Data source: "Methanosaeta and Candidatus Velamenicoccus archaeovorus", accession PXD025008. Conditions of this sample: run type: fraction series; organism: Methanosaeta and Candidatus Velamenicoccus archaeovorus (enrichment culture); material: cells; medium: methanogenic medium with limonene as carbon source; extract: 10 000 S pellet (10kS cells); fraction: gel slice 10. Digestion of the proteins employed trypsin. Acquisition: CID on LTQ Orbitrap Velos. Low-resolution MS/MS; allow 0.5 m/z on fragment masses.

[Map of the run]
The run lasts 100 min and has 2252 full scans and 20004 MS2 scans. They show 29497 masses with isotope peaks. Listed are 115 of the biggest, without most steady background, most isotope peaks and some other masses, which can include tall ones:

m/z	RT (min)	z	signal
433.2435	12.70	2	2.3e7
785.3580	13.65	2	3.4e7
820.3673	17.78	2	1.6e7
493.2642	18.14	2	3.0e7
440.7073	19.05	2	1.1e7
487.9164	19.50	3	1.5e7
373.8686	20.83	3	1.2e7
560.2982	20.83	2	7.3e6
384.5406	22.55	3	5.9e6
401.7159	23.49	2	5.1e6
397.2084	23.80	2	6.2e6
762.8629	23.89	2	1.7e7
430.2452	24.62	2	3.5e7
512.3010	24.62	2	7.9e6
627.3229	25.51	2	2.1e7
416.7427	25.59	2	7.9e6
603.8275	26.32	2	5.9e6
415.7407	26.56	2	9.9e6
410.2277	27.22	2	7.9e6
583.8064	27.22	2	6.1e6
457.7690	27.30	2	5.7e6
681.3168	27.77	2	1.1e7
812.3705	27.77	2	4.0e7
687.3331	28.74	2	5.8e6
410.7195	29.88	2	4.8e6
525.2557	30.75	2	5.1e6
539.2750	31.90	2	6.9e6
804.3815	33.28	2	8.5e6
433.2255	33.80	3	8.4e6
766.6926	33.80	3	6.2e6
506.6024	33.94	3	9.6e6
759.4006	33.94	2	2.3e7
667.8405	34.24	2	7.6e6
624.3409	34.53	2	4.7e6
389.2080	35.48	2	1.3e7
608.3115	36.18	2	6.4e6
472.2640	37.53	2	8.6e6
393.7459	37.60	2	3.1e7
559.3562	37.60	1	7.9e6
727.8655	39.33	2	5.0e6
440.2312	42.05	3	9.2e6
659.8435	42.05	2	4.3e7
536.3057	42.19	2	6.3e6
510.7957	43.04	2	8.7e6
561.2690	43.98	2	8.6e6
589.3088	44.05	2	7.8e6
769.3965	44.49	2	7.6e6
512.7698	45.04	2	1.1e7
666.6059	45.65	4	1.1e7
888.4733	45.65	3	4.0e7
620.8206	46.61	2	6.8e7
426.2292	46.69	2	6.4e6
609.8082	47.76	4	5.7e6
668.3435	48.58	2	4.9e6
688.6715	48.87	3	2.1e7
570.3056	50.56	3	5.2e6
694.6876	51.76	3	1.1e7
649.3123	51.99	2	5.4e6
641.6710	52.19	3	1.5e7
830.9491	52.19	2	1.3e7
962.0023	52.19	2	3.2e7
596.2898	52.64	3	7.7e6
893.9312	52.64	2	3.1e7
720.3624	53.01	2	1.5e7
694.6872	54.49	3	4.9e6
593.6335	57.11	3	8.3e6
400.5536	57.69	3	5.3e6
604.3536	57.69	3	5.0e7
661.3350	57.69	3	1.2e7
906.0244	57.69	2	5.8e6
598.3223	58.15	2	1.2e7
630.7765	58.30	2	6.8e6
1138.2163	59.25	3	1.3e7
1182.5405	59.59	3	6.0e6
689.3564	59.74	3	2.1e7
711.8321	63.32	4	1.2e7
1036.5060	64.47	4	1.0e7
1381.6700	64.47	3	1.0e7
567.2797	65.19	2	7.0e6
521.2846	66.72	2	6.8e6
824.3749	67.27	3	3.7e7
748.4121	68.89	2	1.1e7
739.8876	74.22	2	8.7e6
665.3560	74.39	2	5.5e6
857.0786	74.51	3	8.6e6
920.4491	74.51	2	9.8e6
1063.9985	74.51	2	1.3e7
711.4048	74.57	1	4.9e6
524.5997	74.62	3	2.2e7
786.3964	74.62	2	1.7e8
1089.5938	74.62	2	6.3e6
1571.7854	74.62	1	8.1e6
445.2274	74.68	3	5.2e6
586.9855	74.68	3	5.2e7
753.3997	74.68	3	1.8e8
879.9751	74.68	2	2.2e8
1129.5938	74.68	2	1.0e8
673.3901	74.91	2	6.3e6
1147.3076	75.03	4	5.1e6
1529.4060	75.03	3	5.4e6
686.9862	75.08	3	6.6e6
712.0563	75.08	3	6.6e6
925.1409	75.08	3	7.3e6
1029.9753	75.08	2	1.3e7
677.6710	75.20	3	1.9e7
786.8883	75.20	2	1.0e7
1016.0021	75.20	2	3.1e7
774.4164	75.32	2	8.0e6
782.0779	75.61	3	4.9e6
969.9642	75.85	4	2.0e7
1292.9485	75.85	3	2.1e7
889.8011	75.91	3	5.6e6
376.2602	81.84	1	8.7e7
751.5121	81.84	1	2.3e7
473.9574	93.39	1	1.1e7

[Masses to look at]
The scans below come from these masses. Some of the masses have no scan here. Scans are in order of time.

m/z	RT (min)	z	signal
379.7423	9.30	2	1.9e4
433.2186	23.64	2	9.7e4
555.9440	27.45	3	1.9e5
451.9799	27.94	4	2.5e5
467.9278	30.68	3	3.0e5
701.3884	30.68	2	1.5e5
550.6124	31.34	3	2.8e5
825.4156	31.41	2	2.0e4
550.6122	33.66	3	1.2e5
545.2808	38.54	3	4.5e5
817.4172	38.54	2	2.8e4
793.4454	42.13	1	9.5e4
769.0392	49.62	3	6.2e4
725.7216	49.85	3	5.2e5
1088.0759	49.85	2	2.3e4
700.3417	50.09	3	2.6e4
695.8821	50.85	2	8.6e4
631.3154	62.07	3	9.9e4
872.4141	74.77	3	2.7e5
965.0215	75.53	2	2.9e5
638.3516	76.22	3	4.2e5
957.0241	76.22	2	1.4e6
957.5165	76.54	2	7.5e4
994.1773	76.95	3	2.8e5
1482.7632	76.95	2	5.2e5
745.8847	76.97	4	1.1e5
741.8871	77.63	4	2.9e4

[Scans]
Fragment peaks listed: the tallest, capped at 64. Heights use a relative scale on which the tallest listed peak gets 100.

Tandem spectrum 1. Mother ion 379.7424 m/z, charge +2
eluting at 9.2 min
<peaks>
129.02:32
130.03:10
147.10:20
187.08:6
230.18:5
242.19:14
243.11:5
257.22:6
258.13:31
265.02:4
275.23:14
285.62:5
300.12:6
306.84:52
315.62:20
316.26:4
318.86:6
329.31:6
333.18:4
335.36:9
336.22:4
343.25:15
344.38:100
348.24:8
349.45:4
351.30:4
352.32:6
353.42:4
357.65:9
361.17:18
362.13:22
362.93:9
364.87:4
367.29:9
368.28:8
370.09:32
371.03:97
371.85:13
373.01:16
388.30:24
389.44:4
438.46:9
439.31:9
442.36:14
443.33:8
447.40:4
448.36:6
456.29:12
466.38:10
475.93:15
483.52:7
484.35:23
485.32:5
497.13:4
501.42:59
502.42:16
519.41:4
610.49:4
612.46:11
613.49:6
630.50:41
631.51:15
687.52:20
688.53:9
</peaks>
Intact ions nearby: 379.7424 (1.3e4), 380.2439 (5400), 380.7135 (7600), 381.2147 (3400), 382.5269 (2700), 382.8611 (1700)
Annotated peaks:
- y1 +K, 147.10
- y2 +K, 275.23
- y3 +L, 388.30
- y4 +I, 501.42
- y5 +E, 630.50
- y6 +G, 687.52
- y6(2+), 344.38
- b2 +AG, 129.02
- b3 +E, 258.13
- y2-H2O, 257.22
- b5-H2O, 466.38
- a3, 230.18
- a4, 343.25
- a5, 456.29
- b6(2+) or y5-H2O(2+), 306.84
- b5 or y4-NH3, 484.35
- b6 or y5-H2O, 612.46
- parent-H2O(2+), 371.03
- y3 M+1, 389.44
- y4 M+1, 502.42
- y5 M+1, 631.51
- y6 M+1, 688.53
Proposed sequence: AGEILKK
Reliability: probable, 95%
Not ruled out: nothing close

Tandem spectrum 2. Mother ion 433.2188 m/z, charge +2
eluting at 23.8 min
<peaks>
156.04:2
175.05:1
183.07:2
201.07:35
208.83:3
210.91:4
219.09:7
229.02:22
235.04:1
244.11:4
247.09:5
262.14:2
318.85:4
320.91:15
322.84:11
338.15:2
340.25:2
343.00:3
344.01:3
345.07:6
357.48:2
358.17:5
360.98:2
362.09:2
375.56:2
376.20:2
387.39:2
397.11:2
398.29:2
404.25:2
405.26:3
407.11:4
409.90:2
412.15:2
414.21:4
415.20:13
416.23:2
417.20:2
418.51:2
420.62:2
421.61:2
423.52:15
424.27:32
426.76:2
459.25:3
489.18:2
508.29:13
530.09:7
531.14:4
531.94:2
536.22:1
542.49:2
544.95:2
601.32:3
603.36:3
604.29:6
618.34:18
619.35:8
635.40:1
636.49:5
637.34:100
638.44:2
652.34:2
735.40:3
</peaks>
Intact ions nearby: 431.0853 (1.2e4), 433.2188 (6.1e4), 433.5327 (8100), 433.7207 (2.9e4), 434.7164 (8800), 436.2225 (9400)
Annotated peaks:
- y2 +PK, 244.11
- y3 +Y, 407.11
- y4 +T, 508.29
- y5 +E, 637.34
- b2 +DI, 229.02
- b3 +E, 358.17
- b4 +T, 459.25
- b5-H2O, 604.29
- a2, 201.07
- parent-H2O(2+), 424.27
- y5 M+1, 638.44
Proposed sequence: DIETYPK
Reliability: probable, 95%
Not ruled out: nothing close

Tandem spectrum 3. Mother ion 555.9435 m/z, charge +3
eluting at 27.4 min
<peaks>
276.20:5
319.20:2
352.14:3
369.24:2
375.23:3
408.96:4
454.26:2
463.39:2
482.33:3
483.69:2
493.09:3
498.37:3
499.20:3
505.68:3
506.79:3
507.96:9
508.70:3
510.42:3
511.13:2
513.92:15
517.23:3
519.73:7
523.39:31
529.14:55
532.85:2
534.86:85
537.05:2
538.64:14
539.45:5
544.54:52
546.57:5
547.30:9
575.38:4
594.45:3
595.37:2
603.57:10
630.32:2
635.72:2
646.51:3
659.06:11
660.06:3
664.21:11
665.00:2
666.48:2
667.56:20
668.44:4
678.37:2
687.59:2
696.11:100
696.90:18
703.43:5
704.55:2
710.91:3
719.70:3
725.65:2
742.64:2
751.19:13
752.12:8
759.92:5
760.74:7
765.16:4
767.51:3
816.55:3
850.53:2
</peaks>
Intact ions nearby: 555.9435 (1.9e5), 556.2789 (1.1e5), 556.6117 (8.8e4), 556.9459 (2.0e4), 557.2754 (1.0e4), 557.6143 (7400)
Annotated peaks:
- y3 +VEK, 375.23
- y5 +AE, 575.38
- y6 +K, 703.43
- y7 +L, 816.55
- y7(2+), 408.96
- y9(2+) +M[Oxidation]I, 538.64
- y10(2+) +E, 603.57
- y11(2+) +Q, 667.56
- b7, 850.53
- b11(2+), 646.51
- y12(2+) or b12(2+), 696.11
- y13-H2O(2+) or b13-H2O(2+), 751.19
- y6 M+1, 704.55
Proposed sequence: M[Oxidation]QGQEM[Oxidation]ILKAEVEK
Reliability: confident, 99%
Not ruled out: nothing close

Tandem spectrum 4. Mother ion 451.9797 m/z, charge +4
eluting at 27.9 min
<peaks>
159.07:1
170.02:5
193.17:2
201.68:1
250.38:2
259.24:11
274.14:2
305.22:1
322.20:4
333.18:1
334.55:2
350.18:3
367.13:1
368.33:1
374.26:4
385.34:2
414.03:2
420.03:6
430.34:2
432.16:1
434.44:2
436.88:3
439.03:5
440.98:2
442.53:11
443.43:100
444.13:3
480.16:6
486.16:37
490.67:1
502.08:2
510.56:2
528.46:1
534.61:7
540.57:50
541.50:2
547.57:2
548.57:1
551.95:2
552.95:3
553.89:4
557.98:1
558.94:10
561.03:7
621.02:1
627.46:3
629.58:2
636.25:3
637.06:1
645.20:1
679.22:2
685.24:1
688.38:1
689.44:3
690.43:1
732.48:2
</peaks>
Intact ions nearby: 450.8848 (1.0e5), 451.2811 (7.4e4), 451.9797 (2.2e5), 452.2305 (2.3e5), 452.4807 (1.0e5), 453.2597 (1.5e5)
Annotated peaks:
- y2 +VR, 274.14
- y4(2+) +DK, 259.24
- y9(2+), 510.56
- y10(2+) +T, 561.03
- y13(3+) +VVH, 486.16
- y14(3+) +Y, 540.57
- b2 +WY, 350.18
- a2, 322.20
Proposed sequence: WYVVHTQTGSEDKVR
Reliability: confident, 99%
Not ruled out: nothing close

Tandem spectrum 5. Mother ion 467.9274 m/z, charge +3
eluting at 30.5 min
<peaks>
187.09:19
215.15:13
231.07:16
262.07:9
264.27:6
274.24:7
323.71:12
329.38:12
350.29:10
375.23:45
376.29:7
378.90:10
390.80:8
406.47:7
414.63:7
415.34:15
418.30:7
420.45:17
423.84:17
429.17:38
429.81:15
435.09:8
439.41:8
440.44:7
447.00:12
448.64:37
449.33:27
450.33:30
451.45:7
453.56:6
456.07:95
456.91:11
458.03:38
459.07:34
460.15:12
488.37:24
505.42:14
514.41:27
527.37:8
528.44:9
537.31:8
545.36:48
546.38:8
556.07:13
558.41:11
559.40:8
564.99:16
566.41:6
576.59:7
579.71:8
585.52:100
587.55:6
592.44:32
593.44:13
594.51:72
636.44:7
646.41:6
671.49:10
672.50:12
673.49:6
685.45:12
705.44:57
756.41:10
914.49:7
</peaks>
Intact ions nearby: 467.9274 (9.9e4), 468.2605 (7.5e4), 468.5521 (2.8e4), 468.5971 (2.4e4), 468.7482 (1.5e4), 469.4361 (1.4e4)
Annotated peaks:
- y2 +VR, 274.24
- y3 +T, 375.23
- y4 +L, 488.37
- y5 +G, 545.36
- y6 +T, 646.41
- y6(2+), 323.71
- y8(2+) +EA, 423.84
- y10(2+) +KV, 537.31
- y11(2+) +N, 594.51
- b2 +DV, 215.15
- b6, 685.45
- b7 +A, 756.41
- b7(2+), 378.90
- b8(2+) +T, 429.17
- b9 +G, 914.49
- b9(2+), 458.03
- b10(2+) +L, 514.41
- b11(2+) +T, 564.99
- y5-H2O, 527.37
- b8-H2O(2+), 420.45
- b10-H2O(2+), 505.42
- a2, 187.09
- y3 M+1, 376.29
- y5 M+1, 546.38
Proposed sequence: DVNKVEATGLTVR
Reliability: confident, 99%
Not ruled out: nothing close

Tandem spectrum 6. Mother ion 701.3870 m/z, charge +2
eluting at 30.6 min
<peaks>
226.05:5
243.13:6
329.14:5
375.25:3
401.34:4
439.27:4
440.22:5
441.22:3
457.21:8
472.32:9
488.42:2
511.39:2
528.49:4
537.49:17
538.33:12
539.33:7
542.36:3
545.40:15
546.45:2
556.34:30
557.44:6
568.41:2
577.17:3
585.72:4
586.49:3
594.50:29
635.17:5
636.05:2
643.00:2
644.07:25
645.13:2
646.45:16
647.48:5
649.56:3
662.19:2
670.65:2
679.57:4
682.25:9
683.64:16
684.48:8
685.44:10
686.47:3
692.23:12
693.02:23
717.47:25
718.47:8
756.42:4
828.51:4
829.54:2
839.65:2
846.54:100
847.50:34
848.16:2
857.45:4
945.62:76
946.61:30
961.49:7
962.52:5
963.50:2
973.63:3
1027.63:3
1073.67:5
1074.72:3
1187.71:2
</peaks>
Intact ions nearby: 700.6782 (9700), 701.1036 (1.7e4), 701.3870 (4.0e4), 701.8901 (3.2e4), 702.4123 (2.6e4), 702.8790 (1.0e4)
Same neutral mass as scan 5, at another charge and at about the same time. The peaks in common include scan 5's b6, b7, y3, y4, y5, y6, y10(2+) and y11(2+).
Annotated peaks:
- y3 +TVR, 375.25
- y4 +L, 488.42
- y5 +G, 545.40
- y6 +T, 646.45
- y7 +A, 717.47
- y8 +E, 846.54
- y9 +V, 945.62
- y10 +K, 1073.67
- y10(2+), 537.49
- y11 +N, 1187.71
- y11(2+), 594.50
- y12(2+) +V, 644.07
- b3 +DVN, 329.14
- b4 +K, 457.21
- b5 +V, 556.34
- b6 +E, 685.44
- b7 +A, 756.42
- b8 +T, 857.45
- b10 +GL, 1027.63
- y8-H2O, 828.51
- b4-H2O, 439.27
- b4-NH3, 440.22
- parent-H2O(2+), 692.23
- y5 M+1, 546.45
- b5 M+1, 557.44
- y6 M+1, 647.48
- b6 M+1, 686.47
- y7 M+1, 718.47
- y8 M+1, 847.50
- y9 M+1, 946.61
- y10 M+1, 1074.72
Proposed sequence: DVNKVEATGLTVR
Reliability: confident, 99%
Not ruled out: nothing close

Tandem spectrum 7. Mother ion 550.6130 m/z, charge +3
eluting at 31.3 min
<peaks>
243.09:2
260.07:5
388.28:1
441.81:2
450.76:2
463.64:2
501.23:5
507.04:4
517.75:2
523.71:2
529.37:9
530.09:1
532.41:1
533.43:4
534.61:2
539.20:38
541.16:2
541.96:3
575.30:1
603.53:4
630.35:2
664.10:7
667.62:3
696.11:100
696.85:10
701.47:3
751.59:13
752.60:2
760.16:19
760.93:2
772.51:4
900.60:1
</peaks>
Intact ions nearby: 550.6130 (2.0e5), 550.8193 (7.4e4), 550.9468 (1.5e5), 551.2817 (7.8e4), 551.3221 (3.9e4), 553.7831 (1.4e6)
Annotated peaks:
- y9(2+), 539.20
- y10(2+) +E, 603.53
- y11(2+) +Q, 667.62
- y12(2+) +G, 696.11
- y13(2+) +Q, 760.16
- y13(3+), 507.04
- b2 +MQ, 260.07
- b9-H2O(2+), 529.37
Proposed sequence: MQGQEM[Oxidation]ILKAEVEK
Reliability: confident, 99%
Not ruled out: nothing close

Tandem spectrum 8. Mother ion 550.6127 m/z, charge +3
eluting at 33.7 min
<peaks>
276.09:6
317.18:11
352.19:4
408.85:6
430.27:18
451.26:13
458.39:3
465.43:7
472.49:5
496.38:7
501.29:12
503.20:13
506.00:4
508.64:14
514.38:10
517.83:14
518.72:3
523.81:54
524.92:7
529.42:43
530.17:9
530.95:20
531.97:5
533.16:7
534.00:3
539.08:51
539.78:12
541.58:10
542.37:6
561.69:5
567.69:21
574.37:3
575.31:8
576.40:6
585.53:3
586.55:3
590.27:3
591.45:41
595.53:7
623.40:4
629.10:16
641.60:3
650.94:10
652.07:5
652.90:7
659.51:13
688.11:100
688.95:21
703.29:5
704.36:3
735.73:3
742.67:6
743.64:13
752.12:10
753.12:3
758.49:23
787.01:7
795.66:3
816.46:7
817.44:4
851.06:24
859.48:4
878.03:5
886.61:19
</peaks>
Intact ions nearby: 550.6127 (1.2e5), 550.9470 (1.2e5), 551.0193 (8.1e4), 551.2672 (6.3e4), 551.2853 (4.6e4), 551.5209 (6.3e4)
Relative to scan 3, this peptide measures about 15.99 Da lighter. Recurring here: that scan's y5 and y7. Moved by the same mass, divided by the ion's charge: scan 3's y9(2+) to 530.95, y10(2+) to 595.53, y11(2+) to 659.51.
Annotated peaks:
- y5, 575.31
- y7 +LK, 816.46
- y9(2+) +MI, 530.95
- y10(2+) +E, 595.53
- y11(2+) +Q, 659.51
- y13(2+) +QG, 752.12
- b5, 590.27
- b9-H2O(2+), 529.42
- y12(2+) or b12(2+), 688.11
- y7 M+1, 817.44
Proposed sequence: M[Oxidation]QGQEMILKAEVEK
Reliability: confident, 98%
Not ruled out: nothing close

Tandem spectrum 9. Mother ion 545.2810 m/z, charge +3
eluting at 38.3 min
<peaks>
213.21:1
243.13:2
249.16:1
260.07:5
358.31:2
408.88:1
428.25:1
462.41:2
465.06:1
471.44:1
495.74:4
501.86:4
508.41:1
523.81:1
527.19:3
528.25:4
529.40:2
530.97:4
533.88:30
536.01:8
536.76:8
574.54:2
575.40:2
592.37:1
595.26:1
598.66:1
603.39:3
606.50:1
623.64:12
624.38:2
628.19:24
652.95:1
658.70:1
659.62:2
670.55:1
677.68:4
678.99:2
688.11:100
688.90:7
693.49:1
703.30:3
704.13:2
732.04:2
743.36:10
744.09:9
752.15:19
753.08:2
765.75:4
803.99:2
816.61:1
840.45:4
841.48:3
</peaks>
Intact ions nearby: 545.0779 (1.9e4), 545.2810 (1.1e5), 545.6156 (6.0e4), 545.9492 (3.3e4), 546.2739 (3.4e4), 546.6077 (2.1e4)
Compared with scan 8, this peptide measures about 16.00 Da lighter. Shared peaks include scan 8's y9(2+), y11(2+) and y13(2+).
Annotated peaks:
- y6, 703.30
- y9(2+) +MIL, 530.97
- y11(2+) +QE, 659.62
- y12(2+) +G, 688.11
- y13(2+) +Q, 752.15
- b2 +MQ, 260.07
- y13-NH3(2+) or y13-H2O(2+), 743.36
Proposed sequence: MQGQEMILKAEVEK
Reliability: confident, 99%
Not ruled out: nothing close

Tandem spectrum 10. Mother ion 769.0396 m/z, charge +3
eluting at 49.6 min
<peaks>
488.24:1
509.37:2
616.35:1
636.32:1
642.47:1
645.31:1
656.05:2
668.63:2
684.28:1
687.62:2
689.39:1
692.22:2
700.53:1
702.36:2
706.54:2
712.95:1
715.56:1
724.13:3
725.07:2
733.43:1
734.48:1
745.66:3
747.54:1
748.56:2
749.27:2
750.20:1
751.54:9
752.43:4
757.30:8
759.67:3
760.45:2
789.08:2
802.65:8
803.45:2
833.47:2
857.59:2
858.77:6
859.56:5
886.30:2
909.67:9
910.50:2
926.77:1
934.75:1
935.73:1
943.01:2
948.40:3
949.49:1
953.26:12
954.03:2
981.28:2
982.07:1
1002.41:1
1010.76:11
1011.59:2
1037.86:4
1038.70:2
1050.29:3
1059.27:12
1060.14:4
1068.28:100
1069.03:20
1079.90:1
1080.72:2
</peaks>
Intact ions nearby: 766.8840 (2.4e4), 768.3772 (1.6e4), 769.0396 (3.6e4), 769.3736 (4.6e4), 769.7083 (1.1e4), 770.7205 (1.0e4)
Annotated peaks:
- y13(2+), 802.65
- y15(2+) +TL, 909.67
- y16(2+) +S, 953.26
- y17(2+) +D, 1010.76
- y18(2+) +D, 1068.28
- b7, 702.36
- y18-H2O(2+), 1059.27
Proposed sequence: AVDDSTLTEEEEKELNNIQK
Reliability: confident, 99%
Not ruled out: nothing close

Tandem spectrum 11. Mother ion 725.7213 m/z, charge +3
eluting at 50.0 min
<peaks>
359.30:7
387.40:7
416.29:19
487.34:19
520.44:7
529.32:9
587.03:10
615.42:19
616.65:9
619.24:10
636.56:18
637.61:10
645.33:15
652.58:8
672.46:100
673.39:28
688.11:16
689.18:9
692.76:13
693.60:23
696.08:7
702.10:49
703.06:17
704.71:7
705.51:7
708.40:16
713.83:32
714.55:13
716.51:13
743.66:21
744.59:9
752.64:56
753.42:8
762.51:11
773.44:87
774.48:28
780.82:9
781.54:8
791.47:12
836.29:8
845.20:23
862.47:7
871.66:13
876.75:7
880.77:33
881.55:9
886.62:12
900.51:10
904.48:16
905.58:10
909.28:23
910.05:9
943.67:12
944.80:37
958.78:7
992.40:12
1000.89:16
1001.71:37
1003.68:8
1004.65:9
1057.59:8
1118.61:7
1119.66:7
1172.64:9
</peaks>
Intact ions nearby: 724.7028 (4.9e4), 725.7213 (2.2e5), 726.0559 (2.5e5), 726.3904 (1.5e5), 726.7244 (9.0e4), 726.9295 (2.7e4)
Annotated peaks:
- y3 +ALR, 359.30
- y4 +G, 416.29
- y5 +A, 487.34
- y6 +Q, 615.42
- y7 +G, 672.46
- y8 +T, 773.44
- y9 +L, 886.62
- y10 +G, 943.67
- y12 +GG, 1057.59
- y12(2+), 529.32
- y13 +D, 1172.64
- y13(2+), 587.03
- b7, 791.47
- b8 +I, 904.48
- b9 +V, 1003.68
- b10 +D, 1118.61
- b13(2+) +GGG, 645.33
- b14(2+) +L, 702.10
- b15(2+) +T, 752.64
- b17(2+) +GQ, 845.20
- b18(2+) +A, 880.77
- b19(2+) +G, 909.28
- b20(2+) +A, 944.80
- b18-H2O(2+), 871.66
- y14(2+) or b13-H2O(2+), 636.56
- y7 M+1, 673.39
- y8 M+1, 774.48
- b8 M+1, 905.58
Proposed sequence: NKYNVTAIVDGGGLTGQAGALR
Reliability: confident, 99%
Not ruled out: nothing close

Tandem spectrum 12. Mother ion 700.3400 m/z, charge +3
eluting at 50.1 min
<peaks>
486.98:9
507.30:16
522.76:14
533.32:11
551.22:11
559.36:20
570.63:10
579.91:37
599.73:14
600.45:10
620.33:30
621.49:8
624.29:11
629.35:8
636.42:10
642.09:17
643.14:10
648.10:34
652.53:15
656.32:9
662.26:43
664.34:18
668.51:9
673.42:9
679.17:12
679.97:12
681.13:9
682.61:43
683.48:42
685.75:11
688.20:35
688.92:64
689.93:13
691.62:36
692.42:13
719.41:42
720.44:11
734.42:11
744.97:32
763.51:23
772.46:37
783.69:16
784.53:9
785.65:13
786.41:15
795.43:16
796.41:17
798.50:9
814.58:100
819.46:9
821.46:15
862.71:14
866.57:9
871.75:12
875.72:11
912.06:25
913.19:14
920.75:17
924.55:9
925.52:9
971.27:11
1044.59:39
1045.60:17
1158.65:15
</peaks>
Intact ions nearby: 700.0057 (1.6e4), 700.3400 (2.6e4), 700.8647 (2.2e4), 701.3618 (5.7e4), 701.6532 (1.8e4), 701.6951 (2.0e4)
Annotated peaks:
- y5, 533.32
- y6 +D, 648.10
- y7 +F, 795.43
- y8 +E, 924.55
- y15(2+), 871.75
- b8(2+), 486.98
- b11(2+) +TTE, 652.53
- b13(2+) +FD, 783.69
- b15(2+) +AI, 875.72
Proposed sequence: DLKKEGWDTTEFDAISSR at M+1
Reliability: likely, 70%
Not ruled out: nothing close

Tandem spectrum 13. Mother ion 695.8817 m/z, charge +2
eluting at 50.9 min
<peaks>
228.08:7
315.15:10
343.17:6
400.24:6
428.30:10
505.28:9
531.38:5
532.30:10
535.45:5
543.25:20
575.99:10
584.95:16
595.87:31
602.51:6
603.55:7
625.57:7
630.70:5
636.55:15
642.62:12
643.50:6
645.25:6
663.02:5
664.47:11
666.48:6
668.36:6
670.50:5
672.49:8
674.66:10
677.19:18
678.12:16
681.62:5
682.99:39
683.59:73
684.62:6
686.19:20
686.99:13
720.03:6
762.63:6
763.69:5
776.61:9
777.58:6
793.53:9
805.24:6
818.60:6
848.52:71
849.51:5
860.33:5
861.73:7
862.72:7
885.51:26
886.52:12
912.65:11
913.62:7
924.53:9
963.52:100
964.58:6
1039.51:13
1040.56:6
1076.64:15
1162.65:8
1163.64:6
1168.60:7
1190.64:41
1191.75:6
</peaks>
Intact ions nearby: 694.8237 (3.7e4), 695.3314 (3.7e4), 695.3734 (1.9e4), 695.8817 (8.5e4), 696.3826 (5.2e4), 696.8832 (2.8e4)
Annotated peaks:
- y5, 531.38
- y8 +PGY, 848.52
- y9 +D, 963.52
- y10 +I, 1076.64
- y11 +N, 1190.64
- y11(2+), 595.87
- b3 +TVN, 315.15
- b4 +I, 428.30
- b5 +D, 543.25
- b8 +PGY, 860.33
- y12-H2O(2+), 636.55
- y8 M+1, 849.51
- y9 M+1, 964.58
- y11 M+1, 1191.75
Proposed sequence: TVNIDPGYISLAK
Reliability: confident, 99%
Not ruled out: nothing close

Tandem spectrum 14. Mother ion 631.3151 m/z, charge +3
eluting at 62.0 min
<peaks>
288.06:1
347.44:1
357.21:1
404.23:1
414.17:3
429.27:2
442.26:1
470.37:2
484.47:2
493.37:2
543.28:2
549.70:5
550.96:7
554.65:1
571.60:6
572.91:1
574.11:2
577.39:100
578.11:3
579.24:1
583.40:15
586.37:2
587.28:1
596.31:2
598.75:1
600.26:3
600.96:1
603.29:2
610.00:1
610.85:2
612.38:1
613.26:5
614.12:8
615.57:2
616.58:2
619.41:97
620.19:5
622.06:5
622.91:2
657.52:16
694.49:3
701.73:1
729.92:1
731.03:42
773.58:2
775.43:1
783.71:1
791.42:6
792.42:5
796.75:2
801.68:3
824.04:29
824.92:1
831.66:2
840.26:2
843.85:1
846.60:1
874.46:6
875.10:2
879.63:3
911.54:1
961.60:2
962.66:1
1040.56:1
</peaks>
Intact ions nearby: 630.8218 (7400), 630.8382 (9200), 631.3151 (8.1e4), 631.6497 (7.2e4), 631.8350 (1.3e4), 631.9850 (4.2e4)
Annotated peaks:
- y6, 694.49
- y9(2+) +DQY, 550.96
- y11(2+) +NV, 657.52
- y12(2+) +F, 731.03
- y13(2+) +W, 824.04
- y13(3+), 549.70
- y14(2+) +T, 874.46
- y14(3+), 583.40
- y14-H2O(3+), 577.39
- b4-H2O, 414.17
Proposed sequence: GSTWFNVDQYPHISLK
Reliability: confident, 99%
Not ruled out: nothing close

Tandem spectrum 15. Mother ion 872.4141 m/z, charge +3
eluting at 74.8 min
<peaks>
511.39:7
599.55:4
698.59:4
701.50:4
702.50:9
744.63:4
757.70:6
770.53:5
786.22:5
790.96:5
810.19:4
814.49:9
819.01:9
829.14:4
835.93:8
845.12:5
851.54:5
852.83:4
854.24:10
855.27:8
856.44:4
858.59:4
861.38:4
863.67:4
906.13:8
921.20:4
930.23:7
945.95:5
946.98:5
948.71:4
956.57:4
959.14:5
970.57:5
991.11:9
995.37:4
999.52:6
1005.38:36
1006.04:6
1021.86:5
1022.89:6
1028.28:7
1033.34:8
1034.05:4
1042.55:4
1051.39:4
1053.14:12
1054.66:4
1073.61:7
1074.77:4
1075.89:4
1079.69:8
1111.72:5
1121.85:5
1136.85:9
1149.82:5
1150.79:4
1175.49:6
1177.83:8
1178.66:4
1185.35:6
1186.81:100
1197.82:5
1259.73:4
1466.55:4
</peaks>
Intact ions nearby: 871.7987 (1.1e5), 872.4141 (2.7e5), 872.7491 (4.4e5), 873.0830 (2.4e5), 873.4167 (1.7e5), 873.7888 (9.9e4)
Annotated peaks:
- y5, 511.39
- b7, 770.53
- b10 +EEF, 1175.49
- b13 +SGF, 1466.55
- b18(2+), 1053.14
- b20(2+) +PA, 1136.85
- b21(2+) +V, 1186.81
Proposed sequence: AVQNVEEEEFSGFTDFFQPAVPK
Reliability: possible, 55%
Not ruled out: nothing close

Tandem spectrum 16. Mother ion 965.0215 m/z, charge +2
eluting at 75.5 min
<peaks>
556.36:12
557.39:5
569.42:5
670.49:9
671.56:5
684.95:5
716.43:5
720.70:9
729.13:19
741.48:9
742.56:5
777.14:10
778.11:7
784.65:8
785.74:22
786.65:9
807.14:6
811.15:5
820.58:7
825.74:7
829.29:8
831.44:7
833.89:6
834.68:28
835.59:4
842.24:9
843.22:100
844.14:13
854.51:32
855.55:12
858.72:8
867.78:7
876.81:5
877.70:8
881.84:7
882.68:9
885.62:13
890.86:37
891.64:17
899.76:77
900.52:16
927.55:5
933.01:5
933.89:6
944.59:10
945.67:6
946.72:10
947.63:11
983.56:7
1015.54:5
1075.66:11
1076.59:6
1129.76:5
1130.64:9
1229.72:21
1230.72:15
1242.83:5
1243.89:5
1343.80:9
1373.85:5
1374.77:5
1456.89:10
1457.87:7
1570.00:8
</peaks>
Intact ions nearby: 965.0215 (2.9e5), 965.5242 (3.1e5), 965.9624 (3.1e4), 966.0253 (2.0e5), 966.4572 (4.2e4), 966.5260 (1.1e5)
Annotated peaks:
- y8, 946.72
- y9 +E, 1075.66
- y12 +NAI, 1373.85
- b6, 556.36
- b7 +N, 670.49
- b8 +A, 741.48
- b9 +I, 854.51
- b10 +E, 983.56
- b11 +M[Oxidation], 1130.64
- b12 +V, 1229.72
- b13 +N, 1343.80
- b14 +L, 1456.89
- b14(2+), 729.13
- b15 +L, 1570.00
- b15(2+), 785.74
- b16(2+) +D, 843.22
- b17(2+) +I, 899.76
- y5-NH3, 569.42
- y11-NH3, 1242.83
- y17-H2O(2+), 927.55
- b6 M+1, 557.39
- b8 M+1, 742.56
- b9 M+1, 855.55
- y9 M+1, 1076.59
- b12 M+1, 1230.72
- y11-NH3 M+1, 1243.89
- y12 M+1, 1374.77
- b14 M+1, 1457.87
Proposed sequence: GKDAALNAIEM[Oxidation]VNLLDII
Reliability: confident, 99%
Not ruled out: nothing close

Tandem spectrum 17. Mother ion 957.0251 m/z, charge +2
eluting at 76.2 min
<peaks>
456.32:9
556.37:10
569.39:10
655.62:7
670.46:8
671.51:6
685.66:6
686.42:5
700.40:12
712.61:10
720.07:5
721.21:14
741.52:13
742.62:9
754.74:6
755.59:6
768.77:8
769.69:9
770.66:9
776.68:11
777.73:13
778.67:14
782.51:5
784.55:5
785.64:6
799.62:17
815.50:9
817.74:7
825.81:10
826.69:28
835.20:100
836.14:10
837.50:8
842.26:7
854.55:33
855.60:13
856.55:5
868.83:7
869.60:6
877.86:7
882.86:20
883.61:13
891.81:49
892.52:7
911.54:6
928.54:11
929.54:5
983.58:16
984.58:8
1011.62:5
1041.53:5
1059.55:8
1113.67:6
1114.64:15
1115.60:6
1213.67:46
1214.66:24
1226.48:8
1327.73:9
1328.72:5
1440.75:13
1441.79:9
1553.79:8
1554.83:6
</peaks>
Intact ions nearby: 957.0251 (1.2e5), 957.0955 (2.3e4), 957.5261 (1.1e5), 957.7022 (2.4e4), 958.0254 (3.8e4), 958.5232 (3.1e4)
Relative to scan 16, this peptide measures about 15.99 Da lighter. The peaks in common include scan 16's b6, b7, b8, b9 and b10. Moved by the same mass, divided by the ion's charge: scan 16's b11 to 1114.64, b12 to 1213.67, b13 to 1327.73, b14 to 1440.75, b14(2+) to 721.21.
Annotated peaks:
- y6, 700.40
- y7 +V, 799.62
- y9 +EM, 1059.55
- y17(2+), 928.54
- b6, 556.37
- b7 +N, 670.46
- b8 +A, 741.52
- b9 +I, 854.55
- b10 +E, 983.58
- b11 +M, 1114.64
- b12 +V, 1213.67
- b13 +N, 1327.73
- b14 +L, 1440.75
- b14(2+), 721.21
- b15 +L, 1553.79
- b15(2+), 777.73
- b16(2+) +D, 835.20
- b17(2+) +I, 891.81
- y4-NH3, 456.32
- y5-NH3, 569.39
- y7-NH3, 782.51
- y9-H2O, 1041.53
- b9-NH3, 837.50
- b9 M+1, 855.60
- b10 M+1, 984.58
- b11 M+1, 1115.60
- b12 M+1, 1214.66
- b13 M+1, 1328.72
- b14 M+1, 1441.79
- b15 M+1, 1554.83
Proposed sequence: GKDAALNAIEMVNLLDII
Reliability: confident, 99%
Not ruled out: nothing close

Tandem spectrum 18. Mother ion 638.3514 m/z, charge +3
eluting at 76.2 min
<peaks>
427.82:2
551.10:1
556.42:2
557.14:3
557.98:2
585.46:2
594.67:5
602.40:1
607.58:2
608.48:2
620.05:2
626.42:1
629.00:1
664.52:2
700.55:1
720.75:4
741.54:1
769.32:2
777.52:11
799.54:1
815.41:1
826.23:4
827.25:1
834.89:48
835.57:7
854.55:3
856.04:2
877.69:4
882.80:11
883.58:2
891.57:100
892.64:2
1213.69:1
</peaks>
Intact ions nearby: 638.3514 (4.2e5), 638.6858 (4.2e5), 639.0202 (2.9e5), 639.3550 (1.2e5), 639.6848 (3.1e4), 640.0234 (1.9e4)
Same neutral mass as scan 17, at another charge and at about the same time. Recurring here: that scan's b6, b9, b12, b14(2+), b15(2+), b16(2+) and b17(2+).
Annotated peaks:
- b6, 556.42
- b9 +NAI, 854.55
- b9(2+), 427.82
- b12 +EMV, 1213.69
- b14(2+) +NL, 720.75
- b15(2+) +L, 777.52
- b16(2+) +D, 834.89
- b17(2+) +I, 891.57
- b16-H2O(2+), 826.23
- b17-H2O(2+), 882.80
Proposed sequence: GKDAALNAIEMVNLLDII
Reliability: confident, 99%
Not ruled out: nothing close

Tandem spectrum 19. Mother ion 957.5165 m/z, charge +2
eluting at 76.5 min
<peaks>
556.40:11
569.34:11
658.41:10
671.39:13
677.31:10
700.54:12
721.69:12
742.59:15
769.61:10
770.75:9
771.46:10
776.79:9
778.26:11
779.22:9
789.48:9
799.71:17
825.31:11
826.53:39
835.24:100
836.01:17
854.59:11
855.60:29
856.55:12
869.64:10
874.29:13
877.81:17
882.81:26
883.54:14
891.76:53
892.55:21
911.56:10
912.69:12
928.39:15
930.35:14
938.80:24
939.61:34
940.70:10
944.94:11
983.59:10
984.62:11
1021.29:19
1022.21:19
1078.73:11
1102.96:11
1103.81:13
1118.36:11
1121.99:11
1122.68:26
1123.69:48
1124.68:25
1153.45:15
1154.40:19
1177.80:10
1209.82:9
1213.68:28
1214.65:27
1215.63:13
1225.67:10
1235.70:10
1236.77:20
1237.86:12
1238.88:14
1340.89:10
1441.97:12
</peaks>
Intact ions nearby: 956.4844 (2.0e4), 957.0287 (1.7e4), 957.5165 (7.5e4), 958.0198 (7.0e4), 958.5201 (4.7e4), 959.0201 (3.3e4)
Relative to scan 17, the neutral mass is about 0.98 Da heavier. Recurring here: that scan's b6, y6 and y7.
Annotated peaks:
- y6, 700.54
- y7 +V, 799.71
- b6, 556.40
- b7 +N[Deamidated], 671.39
- b8 +A, 742.59
- b9 +I, 855.60
- b10 +E, 984.62
- b14, 1441.97
- b9 M+1, 856.55
Proposed sequence: GKDAALN[Deamidated]AIEMVNLLDII
Reliability: probable, 95%
Not ruled out: nothing close

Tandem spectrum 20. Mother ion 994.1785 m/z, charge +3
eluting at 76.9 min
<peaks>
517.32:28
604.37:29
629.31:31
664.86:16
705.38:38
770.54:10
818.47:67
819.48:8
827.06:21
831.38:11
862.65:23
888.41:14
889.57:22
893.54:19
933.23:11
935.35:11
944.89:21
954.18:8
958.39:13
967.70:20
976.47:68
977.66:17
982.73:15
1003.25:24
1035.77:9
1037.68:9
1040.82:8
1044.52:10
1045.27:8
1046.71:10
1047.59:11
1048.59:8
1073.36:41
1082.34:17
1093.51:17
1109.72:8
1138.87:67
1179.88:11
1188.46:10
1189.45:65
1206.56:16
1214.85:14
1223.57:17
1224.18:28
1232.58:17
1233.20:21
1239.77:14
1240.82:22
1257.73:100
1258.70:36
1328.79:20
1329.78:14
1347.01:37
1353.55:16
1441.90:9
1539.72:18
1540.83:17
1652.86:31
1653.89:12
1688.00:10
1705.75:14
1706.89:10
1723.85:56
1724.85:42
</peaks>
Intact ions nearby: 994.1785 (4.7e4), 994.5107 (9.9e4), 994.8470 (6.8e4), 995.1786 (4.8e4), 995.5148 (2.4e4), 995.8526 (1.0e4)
Annotated peaks:
- y4, 517.32
- y5 +S, 604.37
- y6 +T, 705.38
- y7 +I, 818.47
- y8 +A, 889.57
- y9 +S, 976.47
- y10 +A, 1047.59
- y12 +PL, 1257.73
- y12(2+), 629.31
- y13 +A, 1328.79
- y13(2+), 664.86
- y14 +L, 1441.90
- y17(2+) +M[Oxidation]GE, 888.41
- y18(2+) +L, 944.89
- y20(2+) +SL, 1044.52
- b8, 893.54
- b10 +SL, 1093.51
- b11 +L, 1206.56
- b14 +M[Oxidation]GE, 1539.72
- b14(2+), 770.54
- b15 +L, 1652.86
- b15(2+), 827.06
- b16 +A, 1723.85
- b16(2+), 862.65
- b18(2+) +PL, 967.70
- b19(2+) +A, 1003.25
- b20(2+) +S, 1046.71
- b21(2+) +A, 1082.34
- b22(2+) +I, 1138.87
- b23(2+) +T, 1189.45
- b24(2+) +S, 1232.58
- b26(2+) +DI, 1347.01
- y12-H2O, 1239.77
- y20-H2O(2+), 1035.77
- b20-H2O(2+), 1037.68
- b21-H2O(2+), 1073.36
- y23(2+) or b24-H2O(2+), 1223.57
- y7 M+1, 819.48
- y9 M+1, 977.66
- y10 M+1, 1048.59
- y12 M+1, 1258.70
- y13 M+1, 1329.78
- b14 M+1, 1540.83
- b15 M+1, 1653.89
- b16 M+1, 1724.85
Proposed sequence: IFSSTDLESLLM[Oxidation]GELAPLASAITSDINR
Reliability: confident, 99%
Not ruled out: nothing close

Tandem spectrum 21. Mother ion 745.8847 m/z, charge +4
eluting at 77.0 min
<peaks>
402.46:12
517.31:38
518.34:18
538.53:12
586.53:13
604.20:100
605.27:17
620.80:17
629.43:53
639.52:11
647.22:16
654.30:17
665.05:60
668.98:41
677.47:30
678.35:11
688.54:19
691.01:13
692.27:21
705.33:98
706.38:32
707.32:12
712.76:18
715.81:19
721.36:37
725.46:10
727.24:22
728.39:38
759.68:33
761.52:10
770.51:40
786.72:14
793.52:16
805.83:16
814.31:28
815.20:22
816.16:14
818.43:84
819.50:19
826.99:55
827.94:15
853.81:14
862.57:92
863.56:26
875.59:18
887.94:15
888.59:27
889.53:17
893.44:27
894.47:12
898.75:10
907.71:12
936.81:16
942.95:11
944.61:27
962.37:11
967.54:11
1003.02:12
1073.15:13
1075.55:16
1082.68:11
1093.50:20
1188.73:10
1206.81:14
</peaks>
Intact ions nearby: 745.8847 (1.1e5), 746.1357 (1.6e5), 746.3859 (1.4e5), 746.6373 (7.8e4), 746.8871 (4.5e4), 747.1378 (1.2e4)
The same neutral mass as scan 20, in a different charge state and at about the same time. The peaks in common include that scan's y4, y5, y6, y7, y12(2+), y13(2+), y17(2+) and y18(2+).
Annotated peaks:
- y4, 517.31
- y5 +S, 604.20
- y6 +T, 705.33
- y7 +I, 818.43
- y12(2+), 629.43
- y13(2+) +A, 665.05
- y14(2+) +L, 721.36
- y17(2+) +M[Oxidation]GE, 887.94
- y18(2+) +L, 944.61
- b8, 893.44
- b10 +SL, 1093.50
- b14(2+), 770.51
- b15(2+) +L, 826.99
- b16(2+) +A, 862.57
- b18(2+) +PL, 967.54
- b19(2+) +A, 1003.02
- b10-H2O, 1075.55
- b14-H2O(2+), 761.52
- b21-H2O(2+), 1073.15
- y5 M+1, 605.27
- y6 M+1, 706.38
- y7 M+1, 819.50
- b8 M+1, 894.47
Proposed sequence: IFSSTDLESLLM[Oxidation]GELAPLASAITSDINR
Reliability: probable, 90%
Not ruled out: nothing close

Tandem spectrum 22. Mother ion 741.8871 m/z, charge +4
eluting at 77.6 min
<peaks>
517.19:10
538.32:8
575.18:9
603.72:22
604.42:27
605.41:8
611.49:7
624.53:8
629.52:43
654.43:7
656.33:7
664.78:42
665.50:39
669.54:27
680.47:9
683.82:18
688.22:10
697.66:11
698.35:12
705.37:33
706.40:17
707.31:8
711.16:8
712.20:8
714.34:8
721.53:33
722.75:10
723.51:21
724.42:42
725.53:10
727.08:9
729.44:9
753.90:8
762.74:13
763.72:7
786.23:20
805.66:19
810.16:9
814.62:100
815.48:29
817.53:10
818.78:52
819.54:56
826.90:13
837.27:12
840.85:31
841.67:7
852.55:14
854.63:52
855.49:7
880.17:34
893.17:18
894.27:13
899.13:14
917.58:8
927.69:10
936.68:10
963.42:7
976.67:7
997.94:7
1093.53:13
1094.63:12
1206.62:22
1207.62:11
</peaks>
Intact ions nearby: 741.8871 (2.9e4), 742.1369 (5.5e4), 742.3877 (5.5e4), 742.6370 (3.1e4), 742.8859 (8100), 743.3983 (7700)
Relative to scan 21, the neutral mass is about 15.99 Da lighter. Recurring here: scan 21's b10, y4, y5, y6, y12(2+), y13(2+) and y14(2+). Moved by the same mass, divided by the ion's charge: that scan's b14(2+) to 762.74, b16(2+) to 854.63, y17(2+) to 880.17, y18(2+) to 936.68.
Annotated peaks:
- y4, 517.19
- y5 +S, 604.42
- y6 +T, 705.37
- y9 +SAI, 976.67
- y12(2+) +PLA, 629.52
- y13(2+) +A, 664.78
- y14(2+) +L, 721.53
- y15(2+) +E, 786.23
- y16(2+) +G, 814.62
- y17(2+) +M, 880.17
- y18(2+) +L, 936.68
- b10, 1093.53
- b11 +L, 1206.62
- b14(2+) +MGE, 762.74
- b16(2+) +LA, 854.63
- b15-H2O(2+), 810.16
- b15(2+) or y7, 818.78
- y5 M+1, 605.41
- y6 M+1, 706.40
- b11 M+1, 1207.62
Proposed sequence: IFSSTDLESLLMGELAPLASAITSDINR
Reliability: probable, 90%
Not ruled out: nothing close

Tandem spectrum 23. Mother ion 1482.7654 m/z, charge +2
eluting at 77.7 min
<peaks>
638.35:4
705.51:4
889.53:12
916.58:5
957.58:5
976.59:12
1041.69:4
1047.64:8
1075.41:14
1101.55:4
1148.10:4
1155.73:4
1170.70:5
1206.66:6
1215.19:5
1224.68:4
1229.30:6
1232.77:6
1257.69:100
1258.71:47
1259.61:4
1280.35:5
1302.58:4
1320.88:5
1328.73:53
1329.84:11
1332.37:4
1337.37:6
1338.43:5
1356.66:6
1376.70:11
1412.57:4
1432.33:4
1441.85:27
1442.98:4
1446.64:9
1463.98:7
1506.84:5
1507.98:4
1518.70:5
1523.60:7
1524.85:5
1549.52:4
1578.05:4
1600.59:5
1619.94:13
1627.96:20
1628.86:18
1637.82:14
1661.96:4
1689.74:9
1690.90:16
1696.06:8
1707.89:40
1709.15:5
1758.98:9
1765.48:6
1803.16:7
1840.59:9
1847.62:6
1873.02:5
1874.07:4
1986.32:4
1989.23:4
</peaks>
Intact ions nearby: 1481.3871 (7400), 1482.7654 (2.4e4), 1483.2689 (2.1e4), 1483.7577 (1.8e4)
Same neutral mass as scan 22, in a different charge state and at about the same time. Recurring here: scan 22's b11, y6 and y9.
Annotated peaks:
- y6, 705.51
- y8 +AI, 889.53
- y9 +S, 976.59
- y10 +A, 1047.64
- y12 +PL, 1257.69
- y13 +A, 1328.73
- y14 +L, 1441.85
- y16 +GE, 1627.96
- y17 +M, 1758.98
- y23(2+), 1215.19
- b11, 1206.66
- b16, 1707.89
- b13-H2O, 1376.70
- b16-H2O, 1689.74
- b16-NH3, 1690.90
- y12 M+1, 1258.71
- y13 M+1, 1329.84
- y14 M+1, 1442.98
- y16 M+1, 1628.86
Proposed sequence: IFSSTDLESLLMGELAPLASAITSDINR
Reliability: probable, 90%
Not ruled out: nothing close

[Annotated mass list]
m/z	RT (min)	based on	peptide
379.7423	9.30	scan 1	AGEILKK
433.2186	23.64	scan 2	DIETYPK
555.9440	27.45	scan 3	M[Oxidation]QGQEM[Oxidation]ILKAEVEK
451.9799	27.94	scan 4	WYVVHTQTGSEDKVR
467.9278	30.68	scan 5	DVNKVEATGLTVR
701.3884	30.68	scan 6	DVNKVEATGLTVR
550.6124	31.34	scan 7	MQGQEM[Oxidation]ILKAEVEK
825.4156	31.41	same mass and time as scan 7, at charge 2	MQGQEM[Oxidation]ILKAEVEK
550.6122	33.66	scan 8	M[Oxidation]QGQEMILKAEVEK
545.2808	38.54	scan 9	MQGQEMILKAEVEK
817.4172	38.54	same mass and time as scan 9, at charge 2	MQGQEMILKAEVEK
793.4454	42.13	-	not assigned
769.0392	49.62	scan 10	AVDDSTLTEEEEKELNNIQK
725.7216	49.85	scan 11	NKYNVTAIVDGGGLTGQAGALR
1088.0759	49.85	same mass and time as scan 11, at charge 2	NKYNVTAIVDGGGLTGQAGALR
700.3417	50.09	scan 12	DLKKEGWDTTEFDAISSR at M+1 (uncertain)
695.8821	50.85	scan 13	TVNIDPGYISLAK
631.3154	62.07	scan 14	GSTWFNVDQYPHISLK
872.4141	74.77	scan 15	AVQNVEEEEFSGFTDFFQPAVPK (uncertain)
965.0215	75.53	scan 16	GKDAALNAIEM[Oxidation]VNLLDII
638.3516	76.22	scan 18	GKDAALNAIEMVNLLDII
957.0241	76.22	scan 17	GKDAALNAIEMVNLLDII
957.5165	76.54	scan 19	GKDAALN[Deamidated]AIEMVNLLDII
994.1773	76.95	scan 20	IFSSTDLESLLM[Oxidation]GELAPLASAITSDINR
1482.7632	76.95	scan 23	IFSSTDLESLLMGELAPLASAITSDINR
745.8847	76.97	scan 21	IFSSTDLESLLM[Oxidation]GELAPLASAITSDINR
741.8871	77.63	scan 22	IFSSTDLESLLMGELAPLASAITSDINR